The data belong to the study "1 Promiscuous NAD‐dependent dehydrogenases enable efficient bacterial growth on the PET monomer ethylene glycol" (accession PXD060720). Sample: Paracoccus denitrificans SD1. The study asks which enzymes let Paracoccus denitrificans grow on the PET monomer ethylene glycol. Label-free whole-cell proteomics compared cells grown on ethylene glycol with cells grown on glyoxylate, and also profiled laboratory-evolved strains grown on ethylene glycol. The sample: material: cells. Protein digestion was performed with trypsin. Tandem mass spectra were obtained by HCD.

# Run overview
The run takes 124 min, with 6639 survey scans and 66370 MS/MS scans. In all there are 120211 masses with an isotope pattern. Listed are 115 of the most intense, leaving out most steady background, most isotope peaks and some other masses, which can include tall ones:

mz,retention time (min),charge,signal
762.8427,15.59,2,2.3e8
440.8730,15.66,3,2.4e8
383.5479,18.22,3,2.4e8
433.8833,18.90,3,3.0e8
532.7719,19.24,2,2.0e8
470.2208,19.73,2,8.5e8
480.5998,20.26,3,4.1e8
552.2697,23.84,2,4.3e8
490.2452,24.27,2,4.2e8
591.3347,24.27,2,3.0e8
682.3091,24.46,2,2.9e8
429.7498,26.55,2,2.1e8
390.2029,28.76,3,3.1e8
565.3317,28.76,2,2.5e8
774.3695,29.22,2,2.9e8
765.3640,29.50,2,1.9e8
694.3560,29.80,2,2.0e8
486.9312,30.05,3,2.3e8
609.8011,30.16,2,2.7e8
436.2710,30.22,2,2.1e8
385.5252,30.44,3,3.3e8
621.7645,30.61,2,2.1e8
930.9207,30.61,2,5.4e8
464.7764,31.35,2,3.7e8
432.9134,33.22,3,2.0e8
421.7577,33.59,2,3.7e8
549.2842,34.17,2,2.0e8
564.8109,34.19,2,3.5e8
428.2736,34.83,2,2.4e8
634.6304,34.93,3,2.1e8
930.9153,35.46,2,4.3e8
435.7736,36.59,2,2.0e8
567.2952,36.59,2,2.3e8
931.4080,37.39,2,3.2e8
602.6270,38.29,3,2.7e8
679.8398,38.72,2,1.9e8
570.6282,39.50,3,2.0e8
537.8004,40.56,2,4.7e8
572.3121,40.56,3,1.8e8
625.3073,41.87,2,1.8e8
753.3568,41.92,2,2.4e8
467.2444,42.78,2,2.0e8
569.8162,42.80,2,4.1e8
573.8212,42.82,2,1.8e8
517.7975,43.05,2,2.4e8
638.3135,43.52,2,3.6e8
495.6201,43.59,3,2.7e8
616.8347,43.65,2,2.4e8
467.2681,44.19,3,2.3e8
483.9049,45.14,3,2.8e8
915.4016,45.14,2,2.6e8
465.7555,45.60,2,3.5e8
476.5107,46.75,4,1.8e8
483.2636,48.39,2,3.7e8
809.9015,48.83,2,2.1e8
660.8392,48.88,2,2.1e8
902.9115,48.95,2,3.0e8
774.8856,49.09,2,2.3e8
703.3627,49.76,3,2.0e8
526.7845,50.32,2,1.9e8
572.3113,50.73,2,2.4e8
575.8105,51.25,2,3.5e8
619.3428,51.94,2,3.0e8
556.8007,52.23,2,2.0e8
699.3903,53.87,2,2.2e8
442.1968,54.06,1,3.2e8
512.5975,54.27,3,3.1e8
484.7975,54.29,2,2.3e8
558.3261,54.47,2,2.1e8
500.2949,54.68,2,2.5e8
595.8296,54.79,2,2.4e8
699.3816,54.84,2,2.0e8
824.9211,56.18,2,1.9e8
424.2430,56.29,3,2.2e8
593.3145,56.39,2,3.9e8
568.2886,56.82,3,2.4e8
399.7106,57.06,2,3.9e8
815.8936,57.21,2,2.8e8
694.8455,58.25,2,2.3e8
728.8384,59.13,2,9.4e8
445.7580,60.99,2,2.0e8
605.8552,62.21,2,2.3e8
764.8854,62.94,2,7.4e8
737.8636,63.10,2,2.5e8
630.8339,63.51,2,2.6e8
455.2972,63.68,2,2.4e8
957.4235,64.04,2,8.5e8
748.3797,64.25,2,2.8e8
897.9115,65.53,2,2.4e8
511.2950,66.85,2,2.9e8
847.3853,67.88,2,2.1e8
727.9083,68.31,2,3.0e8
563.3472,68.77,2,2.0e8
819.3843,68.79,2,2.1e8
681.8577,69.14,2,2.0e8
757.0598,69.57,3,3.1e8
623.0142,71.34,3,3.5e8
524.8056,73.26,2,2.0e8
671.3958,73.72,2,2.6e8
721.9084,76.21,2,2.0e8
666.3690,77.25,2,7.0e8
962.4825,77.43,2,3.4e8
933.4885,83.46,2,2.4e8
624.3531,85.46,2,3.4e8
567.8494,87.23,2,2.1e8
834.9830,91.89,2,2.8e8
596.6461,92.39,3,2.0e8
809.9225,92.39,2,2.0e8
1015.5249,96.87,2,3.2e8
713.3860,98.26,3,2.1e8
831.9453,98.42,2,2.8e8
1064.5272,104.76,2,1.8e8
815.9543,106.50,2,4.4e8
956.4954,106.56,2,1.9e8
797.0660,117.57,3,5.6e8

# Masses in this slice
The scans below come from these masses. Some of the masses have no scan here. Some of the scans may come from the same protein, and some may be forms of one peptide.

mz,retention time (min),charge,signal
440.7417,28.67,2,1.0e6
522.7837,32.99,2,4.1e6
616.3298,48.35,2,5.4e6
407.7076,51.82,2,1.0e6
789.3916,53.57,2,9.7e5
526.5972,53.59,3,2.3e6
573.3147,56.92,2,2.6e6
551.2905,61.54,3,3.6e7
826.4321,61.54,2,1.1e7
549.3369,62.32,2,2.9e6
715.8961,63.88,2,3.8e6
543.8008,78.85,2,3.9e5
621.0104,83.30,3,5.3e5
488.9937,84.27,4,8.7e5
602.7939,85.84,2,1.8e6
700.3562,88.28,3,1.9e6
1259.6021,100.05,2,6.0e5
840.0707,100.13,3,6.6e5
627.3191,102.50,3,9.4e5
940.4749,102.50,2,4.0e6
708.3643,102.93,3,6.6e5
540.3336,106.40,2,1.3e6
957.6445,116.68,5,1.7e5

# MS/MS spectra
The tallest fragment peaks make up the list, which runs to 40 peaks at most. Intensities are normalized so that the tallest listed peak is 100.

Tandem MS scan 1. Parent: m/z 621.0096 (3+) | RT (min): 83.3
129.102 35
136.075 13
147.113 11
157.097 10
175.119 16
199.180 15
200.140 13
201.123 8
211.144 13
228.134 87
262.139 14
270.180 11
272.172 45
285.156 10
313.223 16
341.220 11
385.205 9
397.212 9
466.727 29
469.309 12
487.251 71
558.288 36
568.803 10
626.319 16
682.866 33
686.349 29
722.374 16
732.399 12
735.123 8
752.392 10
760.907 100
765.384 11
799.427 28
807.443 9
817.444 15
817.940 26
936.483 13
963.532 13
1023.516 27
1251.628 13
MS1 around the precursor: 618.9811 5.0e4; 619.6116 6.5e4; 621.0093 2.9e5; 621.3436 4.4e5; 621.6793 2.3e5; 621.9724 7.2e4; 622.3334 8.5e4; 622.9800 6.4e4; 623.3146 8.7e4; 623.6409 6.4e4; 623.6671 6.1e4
Match: GGLIGVLDLSHLQAPQDK - confident
From: Nif-specific regulatory protein (Pden_4979, A1BBZ5)
Explained peaks: y1-H2O = 129.10 | y1 = 147.11 | internal-GV = 157.10 | a3 = 200.14 | internal-LS = 201.12 | b3 = 228.13 | y2 = 262.14 | internal-IGV = 270.18 | a4 = 313.22 | b4 = 341.22 | internal-GVLD = 385.21 | y4 = 487.25 | y5 = 558.29 | y10 2+ = 568.80 | y11 2+ = 626.32 | y12 2+ = 682.87 | y6 = 686.35 | y13 2+ = 732.40 | y14-NH3 2+ = 752.39 | y14 2+ = 760.91 | y7 = 799.43 | y15 2+ = 817.44 | y15 2+ 13C = 817.94 | y8 = 936.48 | y9 = 1023.52 | y11 = 1251.63

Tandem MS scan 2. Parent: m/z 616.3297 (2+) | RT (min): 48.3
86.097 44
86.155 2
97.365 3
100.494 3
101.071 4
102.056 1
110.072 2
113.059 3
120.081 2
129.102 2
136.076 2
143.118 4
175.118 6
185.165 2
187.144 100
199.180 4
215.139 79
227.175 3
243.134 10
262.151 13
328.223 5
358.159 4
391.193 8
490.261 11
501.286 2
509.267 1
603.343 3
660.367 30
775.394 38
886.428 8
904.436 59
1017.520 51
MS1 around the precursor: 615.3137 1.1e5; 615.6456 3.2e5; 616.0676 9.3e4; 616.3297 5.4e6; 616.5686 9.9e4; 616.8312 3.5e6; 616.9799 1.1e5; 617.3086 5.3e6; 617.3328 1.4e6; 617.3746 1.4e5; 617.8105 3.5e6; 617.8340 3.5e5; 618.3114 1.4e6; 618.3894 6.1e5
Match: TLIEDGLVESR - confident
From: Transcriptional regulator, MarR family (Pden_2601, A1B594)
Explained peaks: immonium L/I = 86.10 | immonium E = 102.06 | y1 = 175.12 | a2 = 187.14 | internal-LI-CO = 199.18 | b2 = 215.14 | internal-LI = 227.18 | internal-IE = 243.13 | y2 = 262.15 | b3 = 328.22 | internal-IED = 358.16 | y3 = 391.19 | y4 = 490.26 | y9 2+ = 509.27 | y5 = 603.34 | y6 = 660.37 | y7 = 775.39 | y8-H2O = 886.43 | y8 = 904.44 | y9 = 1017.52

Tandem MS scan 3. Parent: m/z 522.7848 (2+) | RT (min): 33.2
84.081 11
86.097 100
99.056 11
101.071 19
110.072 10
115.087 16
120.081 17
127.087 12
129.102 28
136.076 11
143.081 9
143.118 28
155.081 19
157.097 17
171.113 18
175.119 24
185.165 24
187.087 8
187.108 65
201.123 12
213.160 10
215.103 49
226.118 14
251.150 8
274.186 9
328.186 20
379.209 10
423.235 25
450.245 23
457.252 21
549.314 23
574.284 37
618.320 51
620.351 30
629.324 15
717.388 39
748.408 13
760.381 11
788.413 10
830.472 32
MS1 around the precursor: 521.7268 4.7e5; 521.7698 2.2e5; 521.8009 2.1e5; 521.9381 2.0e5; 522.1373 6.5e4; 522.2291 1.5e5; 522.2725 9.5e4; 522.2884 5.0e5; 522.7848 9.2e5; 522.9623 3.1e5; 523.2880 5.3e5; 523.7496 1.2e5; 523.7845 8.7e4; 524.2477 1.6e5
Match: AAGPQAVAGFR - confident
From: Transcriptional regulator, MarR family (Pden_2601, A1B594)
Explained peaks: immonium Q = 101.07 | a2 = 115.09 | immonium F = 120.08 | b2 = 143.08 | y1 = 175.12 | internal-AGP = 226.12 | y3 = 379.21 | y8 2+ = 423.24 | y4 = 450.25 | y5 = 549.31 | y6 = 620.35 | y7 = 748.41
Likely co-fragmented peptide: DVLVTNEVR (2+), giving b2 = 215.10 | y2 = 274.19 | b3 = 328.19 | y5 = 618.32 | y6 = 717.39 | y7 = 830.47

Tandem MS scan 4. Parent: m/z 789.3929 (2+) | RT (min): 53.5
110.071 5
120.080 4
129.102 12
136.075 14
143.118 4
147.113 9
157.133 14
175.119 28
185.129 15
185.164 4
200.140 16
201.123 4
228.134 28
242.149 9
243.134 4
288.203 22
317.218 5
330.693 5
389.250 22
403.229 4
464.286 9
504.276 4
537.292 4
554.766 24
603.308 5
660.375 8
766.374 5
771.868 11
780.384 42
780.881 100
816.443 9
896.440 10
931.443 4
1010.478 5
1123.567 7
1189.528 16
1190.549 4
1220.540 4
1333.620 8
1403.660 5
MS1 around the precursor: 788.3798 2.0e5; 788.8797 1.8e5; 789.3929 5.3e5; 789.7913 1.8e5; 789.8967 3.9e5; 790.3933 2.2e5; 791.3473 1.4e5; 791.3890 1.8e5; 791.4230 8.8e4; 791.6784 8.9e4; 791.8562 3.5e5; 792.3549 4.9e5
Match: QVLEAMMDRDTLR - confident
From: Transcriptional regulator, MarR family (Pden_2601, A1B594)
Explained peaks: y1 = 175.12 | a2 = 200.14 | b2 = 228.13 | internal-LE = 243.13 | y2 = 288.20 | y3 = 389.25 | y4 = 504.28 | y9 2+ = 554.77 | y5 = 660.38 | prec-H2O 2+ = 780.38 | prec-NH3 2+ = 780.88 | b10 = 1189.53 | y10-NH3 = 1220.54 | y11-NH3 = 1333.62 | b12 = 1403.66

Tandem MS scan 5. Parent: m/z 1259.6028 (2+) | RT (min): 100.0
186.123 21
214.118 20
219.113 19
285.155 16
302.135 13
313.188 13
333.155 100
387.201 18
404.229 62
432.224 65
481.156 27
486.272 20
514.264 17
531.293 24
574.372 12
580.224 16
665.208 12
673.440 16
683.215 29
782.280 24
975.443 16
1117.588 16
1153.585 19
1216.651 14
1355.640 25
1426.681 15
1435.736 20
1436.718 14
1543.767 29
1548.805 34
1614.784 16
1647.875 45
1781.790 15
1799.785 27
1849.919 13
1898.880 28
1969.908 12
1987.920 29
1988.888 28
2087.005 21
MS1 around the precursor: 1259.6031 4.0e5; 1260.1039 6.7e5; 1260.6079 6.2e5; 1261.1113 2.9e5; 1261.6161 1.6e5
Match: FANVVEDEAPLHLLVSDYDSDVA - probable
From: D-lyxose ketol-isomerase (Pden_4049, A1B9C1)
Explained peaks: internal-NV-CO = 186.12 | internal-NV = 214.12 | b2 = 219.11 | internal-ANV = 285.16 | internal-VSD = 302.14 | internal-NVV = 313.19 | b3 = 333.16 | a4 = 404.23 | b4 = 432.22 | internal-SDYD = 481.16 | b5-NH3 = 514.26 | b5 = 531.29 | internal-PLHLL = 574.37 | internal-PLHLLV = 673.44 | b9 = 975.44 | b13 = 1435.74 | y14 = 1543.77 | b14 = 1548.81 | b15 = 1647.88 | b17 = 1849.92 | y18-H2O = 1969.91 | y18 = 1987.92

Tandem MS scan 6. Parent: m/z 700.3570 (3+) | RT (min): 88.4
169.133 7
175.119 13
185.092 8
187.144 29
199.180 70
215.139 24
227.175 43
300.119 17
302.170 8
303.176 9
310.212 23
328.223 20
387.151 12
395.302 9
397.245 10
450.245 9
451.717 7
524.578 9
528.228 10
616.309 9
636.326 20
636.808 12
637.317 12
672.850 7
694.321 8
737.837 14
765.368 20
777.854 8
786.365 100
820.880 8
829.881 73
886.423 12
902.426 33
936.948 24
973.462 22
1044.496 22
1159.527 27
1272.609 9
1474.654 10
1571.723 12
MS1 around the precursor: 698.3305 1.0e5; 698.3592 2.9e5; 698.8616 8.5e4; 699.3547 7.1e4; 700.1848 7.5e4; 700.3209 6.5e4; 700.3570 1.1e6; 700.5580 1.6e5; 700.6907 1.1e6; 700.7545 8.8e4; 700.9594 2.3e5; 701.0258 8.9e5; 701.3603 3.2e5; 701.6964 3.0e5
Match: LLTLSPSDIDAAHEWFQR - confident
From: DedA family protein (Pden_3867, A1B8T9)
Explained peaks: y1 = 175.12 | internal-SP = 185.09 | internal-LT-CO = 187.14 | a2 = 199.18 | internal-LT = 215.14 | b2 = 227.18 | internal-PSD = 300.12 | internal-TLS = 302.17 | y2 = 303.18 | b3-H2O = 310.21 | b3 = 328.22 | internal-SPSD = 387.15 | y3 = 450.25 | y6 2+ = 451.72 | internal-PSDID = 528.23 | y4 = 636.33 | y10 2+ = 636.81 | y11 2+ = 694.32 | y12 2+ = 737.84 | y5 = 765.37 | y13-NH3 2+ = 777.85 | y13 2+ = 786.37 | y14-H2O 2+ = 820.88 | y14 2+ = 829.88 | y15 2+ = 886.42 | y6 = 902.43 | y16 2+ = 936.95 | y7 = 973.46 | y8 = 1044.50 | y9 = 1159.53 | y10 = 1272.61 | y13 = 1571.72

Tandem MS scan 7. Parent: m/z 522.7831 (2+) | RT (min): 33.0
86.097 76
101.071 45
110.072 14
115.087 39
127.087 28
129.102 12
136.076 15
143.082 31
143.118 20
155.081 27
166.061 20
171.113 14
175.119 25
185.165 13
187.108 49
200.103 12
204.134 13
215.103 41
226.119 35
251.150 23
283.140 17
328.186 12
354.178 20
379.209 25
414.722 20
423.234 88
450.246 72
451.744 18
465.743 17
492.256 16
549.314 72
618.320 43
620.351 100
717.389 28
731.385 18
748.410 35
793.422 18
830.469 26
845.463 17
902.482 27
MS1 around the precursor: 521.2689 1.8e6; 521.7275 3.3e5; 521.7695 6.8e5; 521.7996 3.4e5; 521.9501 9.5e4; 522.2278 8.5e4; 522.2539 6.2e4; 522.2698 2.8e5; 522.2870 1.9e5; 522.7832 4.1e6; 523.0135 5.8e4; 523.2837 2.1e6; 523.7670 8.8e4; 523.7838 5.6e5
Same precursor as scan 3 and at about the same time. Shared peaks include that scan's b2, y1, y3, y4, y5, y6, y7 and y8 2+.
Match: AAGPQAVAGFR - confident
From: Transcriptional regulator, MarR family (Pden_2601, A1B594)
Explained peaks: immonium Q = 101.07 | a2 = 115.09 | internal-GP-CO = 127.09 | b2 = 143.08 | internal-AV-CO = 143.12 | internal-GP = 155.08 | internal-AV = 171.11 | y1 = 175.12 | b3 = 200.10 | internal-PQ = 226.12 | internal-GPQ = 283.14 | internal-AGPQ = 354.18 | y3 = 379.21 | y8-NH3 2+ = 414.72 | y8 2+ = 423.23 | y4 = 450.25 | y9 2+ = 451.74 | y5 = 549.31 | y6 = 620.35 | y7-NH3 = 731.39 | y7 = 748.41 | y8 = 845.46 | y9 = 902.48
Likely co-fragmented peptide: DVLVTNEVR (2+), giving b2 = 215.10 | b3 = 328.19 | y5 = 618.32 | y6 = 717.39 | y7 = 830.47

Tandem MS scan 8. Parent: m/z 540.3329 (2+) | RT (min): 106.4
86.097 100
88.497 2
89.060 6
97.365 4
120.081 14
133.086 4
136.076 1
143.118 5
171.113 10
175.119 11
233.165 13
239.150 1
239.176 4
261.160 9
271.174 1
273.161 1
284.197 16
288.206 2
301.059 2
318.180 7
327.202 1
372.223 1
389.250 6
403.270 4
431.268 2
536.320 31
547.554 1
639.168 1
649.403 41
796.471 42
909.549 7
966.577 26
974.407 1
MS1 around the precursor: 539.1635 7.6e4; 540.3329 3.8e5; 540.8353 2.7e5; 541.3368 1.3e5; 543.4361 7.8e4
Match: LGLFLFTLR - confident
From: D-lyxose ketol-isomerase (Pden_4049, A1B9C1)
Explained peaks: immonium L/I = 86.10 | immonium F = 120.08 | a2 = 143.12 | b2 = 171.11 | y1 = 175.12 | internal-LF-CO = 233.17 | internal-LF = 261.16 | y2-NH3 = 271.17 | b3 = 284.20 | y2 = 288.21 | internal-GLF = 318.18 | y3-NH3 = 372.22 | y3 = 389.25 | a4 = 403.27 | b4 = 431.27 | y4 = 536.32 | y5 = 649.40 | y6 = 796.47 | y7 = 909.55 | y8 = 966.58

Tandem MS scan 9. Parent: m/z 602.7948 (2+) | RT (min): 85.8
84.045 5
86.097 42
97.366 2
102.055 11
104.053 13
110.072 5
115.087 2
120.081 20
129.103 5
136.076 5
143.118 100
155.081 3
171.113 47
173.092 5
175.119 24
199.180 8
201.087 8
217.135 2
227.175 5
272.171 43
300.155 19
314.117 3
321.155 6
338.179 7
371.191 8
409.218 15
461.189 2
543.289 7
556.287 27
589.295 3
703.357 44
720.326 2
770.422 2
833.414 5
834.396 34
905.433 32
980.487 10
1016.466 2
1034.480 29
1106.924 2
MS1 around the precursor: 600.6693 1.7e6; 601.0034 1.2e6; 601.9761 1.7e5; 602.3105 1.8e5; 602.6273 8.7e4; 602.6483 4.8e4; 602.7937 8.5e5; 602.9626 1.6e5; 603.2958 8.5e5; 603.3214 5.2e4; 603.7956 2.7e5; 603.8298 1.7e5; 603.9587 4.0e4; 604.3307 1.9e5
Match: GIEAMFFAYR - confident
From: Transcriptional regulator, MarR family (Pden_2601, A1B594)
Explained peaks: immonium E-H2O = 84.05 | immonium L/I = 86.10 | immonium E = 102.06 | immonium M = 104.05 | immonium F = 120.08 | immonium Y = 136.08 | a2 = 143.12 | b2 = 171.11 | internal-EA-CO = 173.09 | y1 = 175.12 | internal-EA = 201.09 | b3 = 300.16 | y2-NH3 = 321.16 | y2 = 338.18 | b4 = 371.19 | y3 = 409.22 | y4 = 556.29 | y5 = 703.36 | y6 = 834.40 | y7 = 905.43 | y8-H2O = 1016.47 | y8 = 1034.48

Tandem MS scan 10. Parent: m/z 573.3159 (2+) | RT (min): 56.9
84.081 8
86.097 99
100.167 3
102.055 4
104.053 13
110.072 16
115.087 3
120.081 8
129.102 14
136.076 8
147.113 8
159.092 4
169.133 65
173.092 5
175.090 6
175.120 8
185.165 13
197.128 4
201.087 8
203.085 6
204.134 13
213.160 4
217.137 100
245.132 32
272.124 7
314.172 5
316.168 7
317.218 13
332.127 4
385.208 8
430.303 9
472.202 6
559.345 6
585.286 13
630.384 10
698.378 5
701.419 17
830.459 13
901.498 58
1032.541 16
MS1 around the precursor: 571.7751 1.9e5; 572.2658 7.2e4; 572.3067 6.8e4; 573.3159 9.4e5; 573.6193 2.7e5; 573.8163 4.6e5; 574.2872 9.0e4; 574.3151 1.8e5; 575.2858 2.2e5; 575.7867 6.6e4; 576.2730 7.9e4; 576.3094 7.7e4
Match: IMAEAAELIGK - confident
From: D-lyxose ketol-isomerase (Pden_4049, A1B9C1)
Explained peaks: immonium K-NH3 = 84.08 | immonium L/I = 86.10 | immonium E = 102.06 | immonium M = 104.05 | y1-H2O = 129.10 | y1 = 147.11 | internal-AE-CO = 173.09 | internal-MA-CO = 175.09 | internal-AE = 201.09 | internal-MA = 203.09 | y2 = 204.13 | a2 = 217.14 | b2 = 245.13 | internal-AEA = 272.12 | internal-AEL = 314.17 | b3 = 316.17 | y3 = 317.22 | internal-MAE = 332.13 | internal-AAEL = 385.21 | y4 = 430.30 | y5 = 559.35 | y6 = 630.38 | y7 = 701.42 | y8 = 830.46 | y9 = 901.50 | y10 = 1032.54

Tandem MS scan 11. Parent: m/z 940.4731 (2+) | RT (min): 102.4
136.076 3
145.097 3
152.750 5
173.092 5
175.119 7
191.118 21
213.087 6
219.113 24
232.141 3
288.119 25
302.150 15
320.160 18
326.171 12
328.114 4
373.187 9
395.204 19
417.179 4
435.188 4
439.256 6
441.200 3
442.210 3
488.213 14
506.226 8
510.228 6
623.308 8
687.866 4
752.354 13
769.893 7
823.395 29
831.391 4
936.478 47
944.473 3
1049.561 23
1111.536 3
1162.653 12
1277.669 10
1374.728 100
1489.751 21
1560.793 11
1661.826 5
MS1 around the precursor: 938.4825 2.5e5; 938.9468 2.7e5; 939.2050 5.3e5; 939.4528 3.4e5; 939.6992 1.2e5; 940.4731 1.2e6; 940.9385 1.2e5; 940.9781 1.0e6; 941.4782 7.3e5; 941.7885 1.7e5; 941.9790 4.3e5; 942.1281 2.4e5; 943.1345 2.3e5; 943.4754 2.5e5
Match: AFTADPDLILAELDYGR - confident
From: Transcriptional regulator, MarR family (Pden_2601, A1B594)
Explained peaks: immonium Y = 136.08 | internal-TA-CO = 145.10 | internal-TA = 173.09 | y1 = 175.12 | a2 = 191.12 | internal-DP = 213.09 | b2 = 219.11 | y2 = 232.14 | internal-TAD = 288.12 | b3-H2O = 302.15 | b3 = 320.16 | internal-PDL = 326.17 | internal-DPD = 328.11 | b4-H2O = 373.19 | y3 = 395.20 | internal-FTAD = 435.19 | internal-PDLI = 439.26 | internal-DPDL = 441.20 | b5-H2O = 488.21 | b5 = 506.23 | y4 = 510.23 | y12 2+ = 687.87 | y6 = 752.35 | y7 = 823.40 | b8 = 831.39 | y8 = 936.48 | b9 = 944.47 | y9 = 1049.56 | y10 = 1162.65 | y11 = 1277.67 | y12 = 1374.73 | y13 = 1489.75 | y14 = 1560.79 | y15 = 1661.83

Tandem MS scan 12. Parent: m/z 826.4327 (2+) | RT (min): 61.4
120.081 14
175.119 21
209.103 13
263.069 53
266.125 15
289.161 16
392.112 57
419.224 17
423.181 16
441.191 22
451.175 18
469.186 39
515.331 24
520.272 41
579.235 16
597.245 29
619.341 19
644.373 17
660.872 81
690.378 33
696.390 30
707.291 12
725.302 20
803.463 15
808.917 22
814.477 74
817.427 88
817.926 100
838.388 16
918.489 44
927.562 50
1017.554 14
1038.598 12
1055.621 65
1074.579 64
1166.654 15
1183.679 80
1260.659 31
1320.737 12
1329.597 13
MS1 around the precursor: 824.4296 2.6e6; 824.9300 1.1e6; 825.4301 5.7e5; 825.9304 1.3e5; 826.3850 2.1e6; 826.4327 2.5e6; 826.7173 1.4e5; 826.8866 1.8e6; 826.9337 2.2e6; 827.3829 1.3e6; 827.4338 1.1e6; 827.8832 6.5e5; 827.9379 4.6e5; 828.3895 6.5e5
Match: QHRQESEELLGVAR - possible
From: Nif-specific regulatory protein (Pden_4979, A1BBZ5), if the peptide is right
Explained peaks: y1 = 175.12 | b2 = 266.13 | y5 = 515.33 | prec-H2O 2+ = 817.43 | prec-NH3 2+ = 817.93
Likely co-fragmented peptide: M(ox)DEWGVDIAVTGSQK (2+), giving b2 = 263.07 | b3 = 392.11 | y4 = 419.22 | y5 = 520.27 | y6 = 619.34 | y7 = 690.38 | y8 = 803.46 | y9 = 918.49 | y10 = 1017.55 | y11 = 1074.58 | y12 = 1260.66

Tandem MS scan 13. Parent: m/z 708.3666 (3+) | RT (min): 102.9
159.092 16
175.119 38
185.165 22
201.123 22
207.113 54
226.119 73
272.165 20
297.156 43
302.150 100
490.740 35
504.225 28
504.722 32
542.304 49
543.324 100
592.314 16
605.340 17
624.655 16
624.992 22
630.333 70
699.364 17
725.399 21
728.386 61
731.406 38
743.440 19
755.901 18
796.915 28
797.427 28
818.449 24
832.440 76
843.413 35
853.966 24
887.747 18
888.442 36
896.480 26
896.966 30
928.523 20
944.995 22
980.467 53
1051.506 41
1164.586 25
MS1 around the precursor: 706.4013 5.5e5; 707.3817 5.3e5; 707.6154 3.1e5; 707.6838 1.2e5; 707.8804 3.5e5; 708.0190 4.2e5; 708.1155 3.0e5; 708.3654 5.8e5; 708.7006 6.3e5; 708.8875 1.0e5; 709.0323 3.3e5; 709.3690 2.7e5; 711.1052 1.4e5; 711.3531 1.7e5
Match: FSPQAMALLLAHDWPGNVR - confident
From: Nif-specific regulatory protein (Pden_4979, A1BBZ5)
Explained peaks: immonium W = 159.09 | y1 = 175.12 | a2 = 207.11 | internal-PQ = 226.12 | internal-PQA = 297.16 | y8 2+ = 490.74 | y5 = 542.30 | y11-H2O 2+ = 630.33 | y6 = 728.39 | y13 2+ = 731.41 | y14 2+ = 796.92 | y15 2+ = 832.44 | y7 = 843.41 | y16 2+ = 896.48 | y17 2+ = 945.00 | y8 = 980.47 | y9 = 1051.51 | y10 = 1164.59

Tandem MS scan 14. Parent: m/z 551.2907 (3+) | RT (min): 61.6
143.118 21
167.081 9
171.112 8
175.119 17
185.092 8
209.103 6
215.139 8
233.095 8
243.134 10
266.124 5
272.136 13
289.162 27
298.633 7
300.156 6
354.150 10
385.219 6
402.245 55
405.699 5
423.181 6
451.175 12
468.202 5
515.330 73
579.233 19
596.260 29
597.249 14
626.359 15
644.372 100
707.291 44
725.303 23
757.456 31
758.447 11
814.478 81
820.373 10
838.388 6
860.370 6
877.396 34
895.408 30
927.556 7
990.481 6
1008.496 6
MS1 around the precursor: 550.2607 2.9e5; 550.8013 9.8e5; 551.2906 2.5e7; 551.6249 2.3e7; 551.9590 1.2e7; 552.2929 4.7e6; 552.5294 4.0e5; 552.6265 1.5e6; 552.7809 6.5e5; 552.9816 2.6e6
Match: QHRQESEELLGVAR - possible; or QHRQESELELGVAR - unlikely
These differ by one swap of neighbours.
From: Nif-specific regulatory protein (Pden_4979, A1BBZ5), if the peptide is right
Explained peaks (top candidate): y1 = 175.12 | b2 = 266.12 | y4-NH3 = 385.22 | y4 = 402.25 | y5 = 515.33 | y7 = 757.46 | b7-H2O = 877.40 | b7 = 895.41

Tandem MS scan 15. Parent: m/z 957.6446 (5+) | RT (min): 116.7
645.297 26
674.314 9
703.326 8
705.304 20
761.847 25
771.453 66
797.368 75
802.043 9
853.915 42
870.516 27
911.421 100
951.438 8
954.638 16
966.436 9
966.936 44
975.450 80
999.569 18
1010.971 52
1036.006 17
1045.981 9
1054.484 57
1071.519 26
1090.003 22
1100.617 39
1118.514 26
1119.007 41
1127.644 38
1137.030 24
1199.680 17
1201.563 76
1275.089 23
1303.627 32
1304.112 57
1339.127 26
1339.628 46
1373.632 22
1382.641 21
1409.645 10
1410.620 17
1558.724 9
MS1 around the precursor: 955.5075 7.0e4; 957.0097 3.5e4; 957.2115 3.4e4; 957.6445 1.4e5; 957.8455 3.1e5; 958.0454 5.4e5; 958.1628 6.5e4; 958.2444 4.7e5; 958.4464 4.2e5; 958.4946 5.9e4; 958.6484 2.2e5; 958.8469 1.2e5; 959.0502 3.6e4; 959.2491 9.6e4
Match: none found

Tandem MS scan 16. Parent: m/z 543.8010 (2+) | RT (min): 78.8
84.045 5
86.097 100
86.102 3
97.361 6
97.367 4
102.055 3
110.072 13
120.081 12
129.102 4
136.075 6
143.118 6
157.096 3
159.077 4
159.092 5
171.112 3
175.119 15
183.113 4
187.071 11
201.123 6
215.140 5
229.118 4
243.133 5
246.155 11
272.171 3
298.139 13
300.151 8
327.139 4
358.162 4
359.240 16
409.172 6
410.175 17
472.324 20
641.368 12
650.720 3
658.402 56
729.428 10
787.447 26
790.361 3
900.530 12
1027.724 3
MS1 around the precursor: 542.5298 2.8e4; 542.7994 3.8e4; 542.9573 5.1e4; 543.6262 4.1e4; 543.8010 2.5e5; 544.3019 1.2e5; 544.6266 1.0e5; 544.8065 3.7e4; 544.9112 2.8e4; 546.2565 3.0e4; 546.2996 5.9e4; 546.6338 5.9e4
Match: ADLEWLIAR - confident
From: Nif-specific regulatory protein (Pden_4979, A1BBZ5)
Explained peaks: immonium E-H2O = 84.05 | immonium L/I = 86.10 | immonium E = 102.06 | a2 = 159.08 | immonium W = 159.09 | y1 = 175.12 | b2 = 187.07 | internal-DL-CO = 201.12 | internal-LE-CO = 215.14 | internal-DL = 229.12 | internal-LE = 243.13 | y2 = 246.16 | internal-DLE = 358.16 | y3 = 359.24 | y4 = 472.32 | y5 = 658.40 | y6 = 787.45 | y7 = 900.53

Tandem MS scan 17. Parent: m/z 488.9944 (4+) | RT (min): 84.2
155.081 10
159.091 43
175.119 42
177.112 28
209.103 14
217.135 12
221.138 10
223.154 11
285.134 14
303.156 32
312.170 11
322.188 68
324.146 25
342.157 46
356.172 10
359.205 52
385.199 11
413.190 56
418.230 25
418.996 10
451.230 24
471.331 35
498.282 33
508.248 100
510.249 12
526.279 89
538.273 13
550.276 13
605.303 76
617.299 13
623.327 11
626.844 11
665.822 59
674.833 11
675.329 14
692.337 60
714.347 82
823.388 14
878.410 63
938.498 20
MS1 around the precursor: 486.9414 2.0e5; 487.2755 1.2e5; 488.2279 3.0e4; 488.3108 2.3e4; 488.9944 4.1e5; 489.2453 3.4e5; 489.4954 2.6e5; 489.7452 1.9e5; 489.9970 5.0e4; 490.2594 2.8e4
Match: AGFHLPPFAHWSPGEFR - confident
From: D-lyxose ketol-isomerase (Pden_4049, A1B9C1)
Explained peaks: internal-PG = 155.08 | immonium W = 159.09 | y1 = 175.12 | internal-AH = 209.10 | internal-FH = 285.13 | y5 2+ = 303.16 | b6 2+ = 312.17 | y2 = 322.19 | internal-HW = 324.15 | internal-GFH = 342.16 | internal-FAH = 356.17 | a4 = 385.20 | b4 = 413.19 | y3 = 451.23 | a5 = 498.28 | y4 = 508.25 | b5 = 526.28 | b10 2+ = 538.27 | internal-PPFAH = 550.28 | y5 = 605.30 | y10 2+ = 617.30 | b6 = 623.33 | y11 2+ = 665.82 | b12 2+ = 674.83 | b12 2+ 13C = 675.33 | y6 = 692.34 | y12 2+ = 714.35 | y7 = 878.41 | b9 = 938.50

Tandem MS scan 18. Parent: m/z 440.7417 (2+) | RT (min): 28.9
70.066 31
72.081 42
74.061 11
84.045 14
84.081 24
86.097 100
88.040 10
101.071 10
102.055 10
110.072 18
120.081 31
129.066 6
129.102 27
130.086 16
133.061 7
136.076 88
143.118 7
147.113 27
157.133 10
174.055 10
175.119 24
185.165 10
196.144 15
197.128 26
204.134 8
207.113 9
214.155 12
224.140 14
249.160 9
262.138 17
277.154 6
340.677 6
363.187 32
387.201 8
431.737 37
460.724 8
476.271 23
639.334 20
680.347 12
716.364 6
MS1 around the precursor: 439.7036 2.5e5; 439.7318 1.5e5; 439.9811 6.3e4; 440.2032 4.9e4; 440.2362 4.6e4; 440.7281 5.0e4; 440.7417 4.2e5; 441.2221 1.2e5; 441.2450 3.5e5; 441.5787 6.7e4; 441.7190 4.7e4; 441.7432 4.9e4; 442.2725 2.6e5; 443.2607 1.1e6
Match: QLYLTDK - confident
From: Transcriptional regulator, MarR family (Pden_2601, A1B594)
Explained peaks: immonium T = 74.06 | immonium Q-NH3 = 84.05 | immonium K-NH3 = 84.08 | immonium L/I = 86.10 | immonium D = 88.04 | a1 = 101.07 | y1-H2O = 129.10 | y1-NH3 = 130.09 | immonium Y = 136.08 | y1 = 147.11 | a2 = 214.16 | b2-H2O = 224.14 | internal-LY-CO = 249.16 | y2 = 262.14 | internal-LY = 277.15 | y3 = 363.19 | b3-H2O = 387.20 | prec-H2O 2+ = 431.74 | y4 = 476.27 | y5 = 639.33 | b6-H2O = 716.36

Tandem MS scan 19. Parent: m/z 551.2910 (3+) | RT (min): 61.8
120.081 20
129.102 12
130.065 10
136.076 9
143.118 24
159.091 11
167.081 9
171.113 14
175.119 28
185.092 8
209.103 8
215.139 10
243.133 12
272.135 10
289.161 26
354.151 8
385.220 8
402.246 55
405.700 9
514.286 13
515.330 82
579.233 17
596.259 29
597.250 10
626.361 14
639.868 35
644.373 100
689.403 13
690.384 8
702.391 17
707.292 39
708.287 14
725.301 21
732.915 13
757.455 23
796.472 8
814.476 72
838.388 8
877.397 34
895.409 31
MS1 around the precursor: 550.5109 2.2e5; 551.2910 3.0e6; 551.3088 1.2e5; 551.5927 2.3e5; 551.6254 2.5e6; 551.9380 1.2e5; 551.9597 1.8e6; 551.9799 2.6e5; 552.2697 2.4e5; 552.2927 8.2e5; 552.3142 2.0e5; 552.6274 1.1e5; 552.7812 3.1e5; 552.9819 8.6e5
Match: QHRQESEELLGVAR - likely; or QHRQESELELGVAR - unlikely
These differ by one swap of neighbours.
From: Nif-specific regulatory protein (Pden_4979, A1BBZ5), if the peptide is right
Explained peaks (top candidate): y1 = 175.12 | y4-NH3 = 385.22 | y4 = 402.25 | y5 = 515.33 | y7 = 757.46 | b7-H2O = 877.40 | b7 = 895.41

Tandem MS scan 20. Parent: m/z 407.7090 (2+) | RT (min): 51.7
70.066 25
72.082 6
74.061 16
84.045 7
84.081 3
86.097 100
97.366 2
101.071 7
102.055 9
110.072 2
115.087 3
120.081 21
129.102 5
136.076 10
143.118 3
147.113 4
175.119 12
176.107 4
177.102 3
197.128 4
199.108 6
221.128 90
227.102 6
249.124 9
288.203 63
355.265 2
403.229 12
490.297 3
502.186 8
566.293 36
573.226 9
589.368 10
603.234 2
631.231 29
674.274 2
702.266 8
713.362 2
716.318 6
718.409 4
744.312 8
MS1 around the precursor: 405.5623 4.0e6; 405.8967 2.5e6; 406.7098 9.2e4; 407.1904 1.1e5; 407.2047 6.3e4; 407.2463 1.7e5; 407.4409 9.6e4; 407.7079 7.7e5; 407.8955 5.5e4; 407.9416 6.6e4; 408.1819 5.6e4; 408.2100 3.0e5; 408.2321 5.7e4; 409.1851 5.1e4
Match: no peptide assigned

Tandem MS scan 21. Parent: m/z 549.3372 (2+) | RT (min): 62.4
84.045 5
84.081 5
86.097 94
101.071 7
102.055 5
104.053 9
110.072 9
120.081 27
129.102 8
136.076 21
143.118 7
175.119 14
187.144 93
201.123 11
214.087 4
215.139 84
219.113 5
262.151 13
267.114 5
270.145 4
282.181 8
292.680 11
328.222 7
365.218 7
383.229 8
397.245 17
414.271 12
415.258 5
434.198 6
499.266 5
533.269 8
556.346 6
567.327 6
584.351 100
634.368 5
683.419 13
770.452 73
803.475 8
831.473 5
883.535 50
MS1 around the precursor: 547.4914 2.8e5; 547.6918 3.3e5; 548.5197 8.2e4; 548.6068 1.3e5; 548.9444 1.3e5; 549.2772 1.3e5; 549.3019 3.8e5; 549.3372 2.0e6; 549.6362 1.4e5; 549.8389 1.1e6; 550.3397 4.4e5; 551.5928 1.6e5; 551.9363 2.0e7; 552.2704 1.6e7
Match: TLISVPAGLAR - probable; or TLISVPAGIAR - unlikely
The I/L forms fit the peaks equally well.
From: DedA family protein (Pden_3867, A1B8T9)
Explained peaks (top candidate): immonium L/I = 86.10 | y1 = 175.12 | a2 = 187.14 | internal-IS = 201.12 | b2 = 215.14 | y6 2+ = 292.68 | b3 = 328.22 | b4-H2O = 397.25 | b4 = 415.26 | y6-NH3 = 567.33 | y6 = 584.35 | y7 = 683.42 | y8 = 770.45 | y9 = 883.54

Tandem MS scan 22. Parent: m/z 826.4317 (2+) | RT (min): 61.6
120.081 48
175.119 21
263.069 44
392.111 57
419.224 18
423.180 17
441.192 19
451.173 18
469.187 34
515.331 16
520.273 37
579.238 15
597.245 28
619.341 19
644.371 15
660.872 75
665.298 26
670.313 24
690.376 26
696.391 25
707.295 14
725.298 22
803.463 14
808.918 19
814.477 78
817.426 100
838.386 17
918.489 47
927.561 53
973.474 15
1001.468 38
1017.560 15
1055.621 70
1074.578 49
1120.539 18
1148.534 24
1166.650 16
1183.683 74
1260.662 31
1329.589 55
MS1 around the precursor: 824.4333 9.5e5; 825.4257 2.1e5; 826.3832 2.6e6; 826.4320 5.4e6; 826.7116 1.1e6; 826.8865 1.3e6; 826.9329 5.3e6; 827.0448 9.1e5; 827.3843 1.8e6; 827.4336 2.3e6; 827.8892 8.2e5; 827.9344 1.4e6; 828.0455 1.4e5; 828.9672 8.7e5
Match: QHRQESEELLGVAR - possible
From: Nif-specific regulatory protein (Pden_4979, A1BBZ5), if the peptide is right
Explained peaks: y1 = 175.12 | y5 = 515.33 | prec-H2O 2+ = 817.43
Likely co-fragmented peptide: M(ox)DEWGVDIAVTGSQK (2+), giving b2 = 263.07 | b3 = 392.11 | y4 = 419.22 | y5 = 520.27 | y6 = 619.34 | y7 = 690.38 | y8 = 803.46 | y9 = 918.49 | y10 = 1017.56 | y11 = 1074.58 | y12 = 1260.66

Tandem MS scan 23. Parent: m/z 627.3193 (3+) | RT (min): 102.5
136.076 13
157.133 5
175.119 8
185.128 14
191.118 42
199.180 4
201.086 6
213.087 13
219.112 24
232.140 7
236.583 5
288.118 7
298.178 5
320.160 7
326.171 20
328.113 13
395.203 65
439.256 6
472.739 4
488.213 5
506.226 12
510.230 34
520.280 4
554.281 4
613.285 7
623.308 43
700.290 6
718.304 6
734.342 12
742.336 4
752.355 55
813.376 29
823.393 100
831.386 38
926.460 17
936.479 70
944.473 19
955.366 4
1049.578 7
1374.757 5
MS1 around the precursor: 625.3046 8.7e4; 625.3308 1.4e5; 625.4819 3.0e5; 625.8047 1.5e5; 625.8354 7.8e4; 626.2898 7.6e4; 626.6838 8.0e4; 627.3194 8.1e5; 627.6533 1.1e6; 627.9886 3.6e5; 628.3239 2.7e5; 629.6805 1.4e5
The same neutral mass as scan 11, in a different charge state and at about the same time. Shared peaks include scan 11's b9, y1, y2, y3, y4, y6, y7 and y8.
Match: AFTADPDLILAELDYGR - confident
From: Transcriptional regulator, MarR family (Pden_2601, A1B594)
Explained peaks: immonium Y = 136.08 | internal-LA-CO = 157.13 | y1 = 175.12 | internal-LA = 185.13 | a2 = 191.12 | internal-AE = 201.09 | internal-DP = 213.09 | b2 = 219.11 | y2 = 232.14 | internal-TAD = 288.12 | b3 = 320.16 | internal-PDL = 326.17 | internal-DPD = 328.11 | y3 = 395.20 | internal-PDLI = 439.26 | b5-H2O = 488.21 | b5 = 506.23 | y4 = 510.23 | y5 = 623.31 | b7-H2O = 700.29 | b7 = 718.30 | y6-H2O = 734.34 | y6 = 752.36 | b8-H2O = 813.38 | y7 = 823.39 | b8 = 831.39 | b9-H2O = 926.46 | y8 = 936.48 | b9 = 944.47

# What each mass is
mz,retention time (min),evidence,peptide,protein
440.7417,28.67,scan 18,QLYLTDK,"Transcriptional regulator, MarR family (A1B594)"
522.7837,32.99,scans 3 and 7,AAGPQAVAGFR,"Transcriptional regulator, MarR family (A1B594)"
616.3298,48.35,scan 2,TLIEDGLVESR,"Transcriptional regulator, MarR family (A1B594)"
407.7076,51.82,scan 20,no label,-
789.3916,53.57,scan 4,QVLEAMMDRDTLR,"Transcriptional regulator, MarR family (A1B594)"
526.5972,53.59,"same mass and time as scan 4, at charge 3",QVLEAMMDRDTLR,"Transcriptional regulator, MarR family (A1B594)"
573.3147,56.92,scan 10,IMAEAAELIGK,D-lyxose ketol-isomerase (A1B9C1)
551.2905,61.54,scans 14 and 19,QHRQESEELLGVAR (uncertain),"Nif-specific regulatory protein (A1BBZ5), if the peptide is right"
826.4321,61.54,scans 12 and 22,QHRQESEELLGVAR (uncertain),"Nif-specific regulatory protein (A1BBZ5), if the peptide is right"
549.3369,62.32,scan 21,TLISVPAGLAR,DedA family protein (A1B8T9)
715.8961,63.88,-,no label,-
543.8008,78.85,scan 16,ADLEWLIAR,Nif-specific regulatory protein (A1BBZ5)
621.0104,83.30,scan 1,GGLIGVLDLSHLQAPQDK,Nif-specific regulatory protein (A1BBZ5)
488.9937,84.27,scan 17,AGFHLPPFAHWSPGEFR,D-lyxose ketol-isomerase (A1B9C1)
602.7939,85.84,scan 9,GIEAMFFAYR,"Transcriptional regulator, MarR family (A1B594)"
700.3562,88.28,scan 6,LLTLSPSDIDAAHEWFQR,DedA family protein (A1B8T9)
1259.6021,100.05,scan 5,FANVVEDEAPLHLLVSDYDSDVA,D-lyxose ketol-isomerase (A1B9C1)
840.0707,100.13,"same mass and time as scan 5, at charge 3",FANVVEDEAPLHLLVSDYDSDVA,D-lyxose ketol-isomerase (A1B9C1)
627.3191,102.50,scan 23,AFTADPDLILAELDYGR,"Transcriptional regulator, MarR family (A1B594)"
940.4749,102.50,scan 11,AFTADPDLILAELDYGR,"Transcriptional regulator, MarR family (A1B594)"
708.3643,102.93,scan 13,FSPQAMALLLAHDWPGNVR,Nif-specific regulatory protein (A1BBZ5)
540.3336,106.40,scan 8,LGLFLFTLR,D-lyxose ketol-isomerase (A1B9C1)
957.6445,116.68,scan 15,no label,-

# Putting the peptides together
- Scans 1, 13 and 16: 3 peptides of Nif-specific regulatory protein (Pden_4979, A1BBZ5). These scans cover residues 171-188, 503-511 and 522-540 of its 619 residues. Scans 12, 14, 19 and 22 may belong here too.
- Scans 2, 3, 4, 7, 9, 11, 18 and 23: 6 peptides of Transcriptional regulator, MarR family (Pden_2601, A1B594). These scans cover residues 26-52, 89-99, 109-115 and 137-160 of its 172 residues.
- Scans 5, 8, 10 and 17: 4 peptides of D-lyxose ketol-isomerase (Pden_4049, A1B9C1). These scans cover residues 9-36, 63-71 and 204-226 of its 226 residues.
- Scans 6 and 21: 2 peptides of DedA family protein (Pden_3867, A1B8T9). These scans cover residues 90-107 and 124-134 of its 198 residues.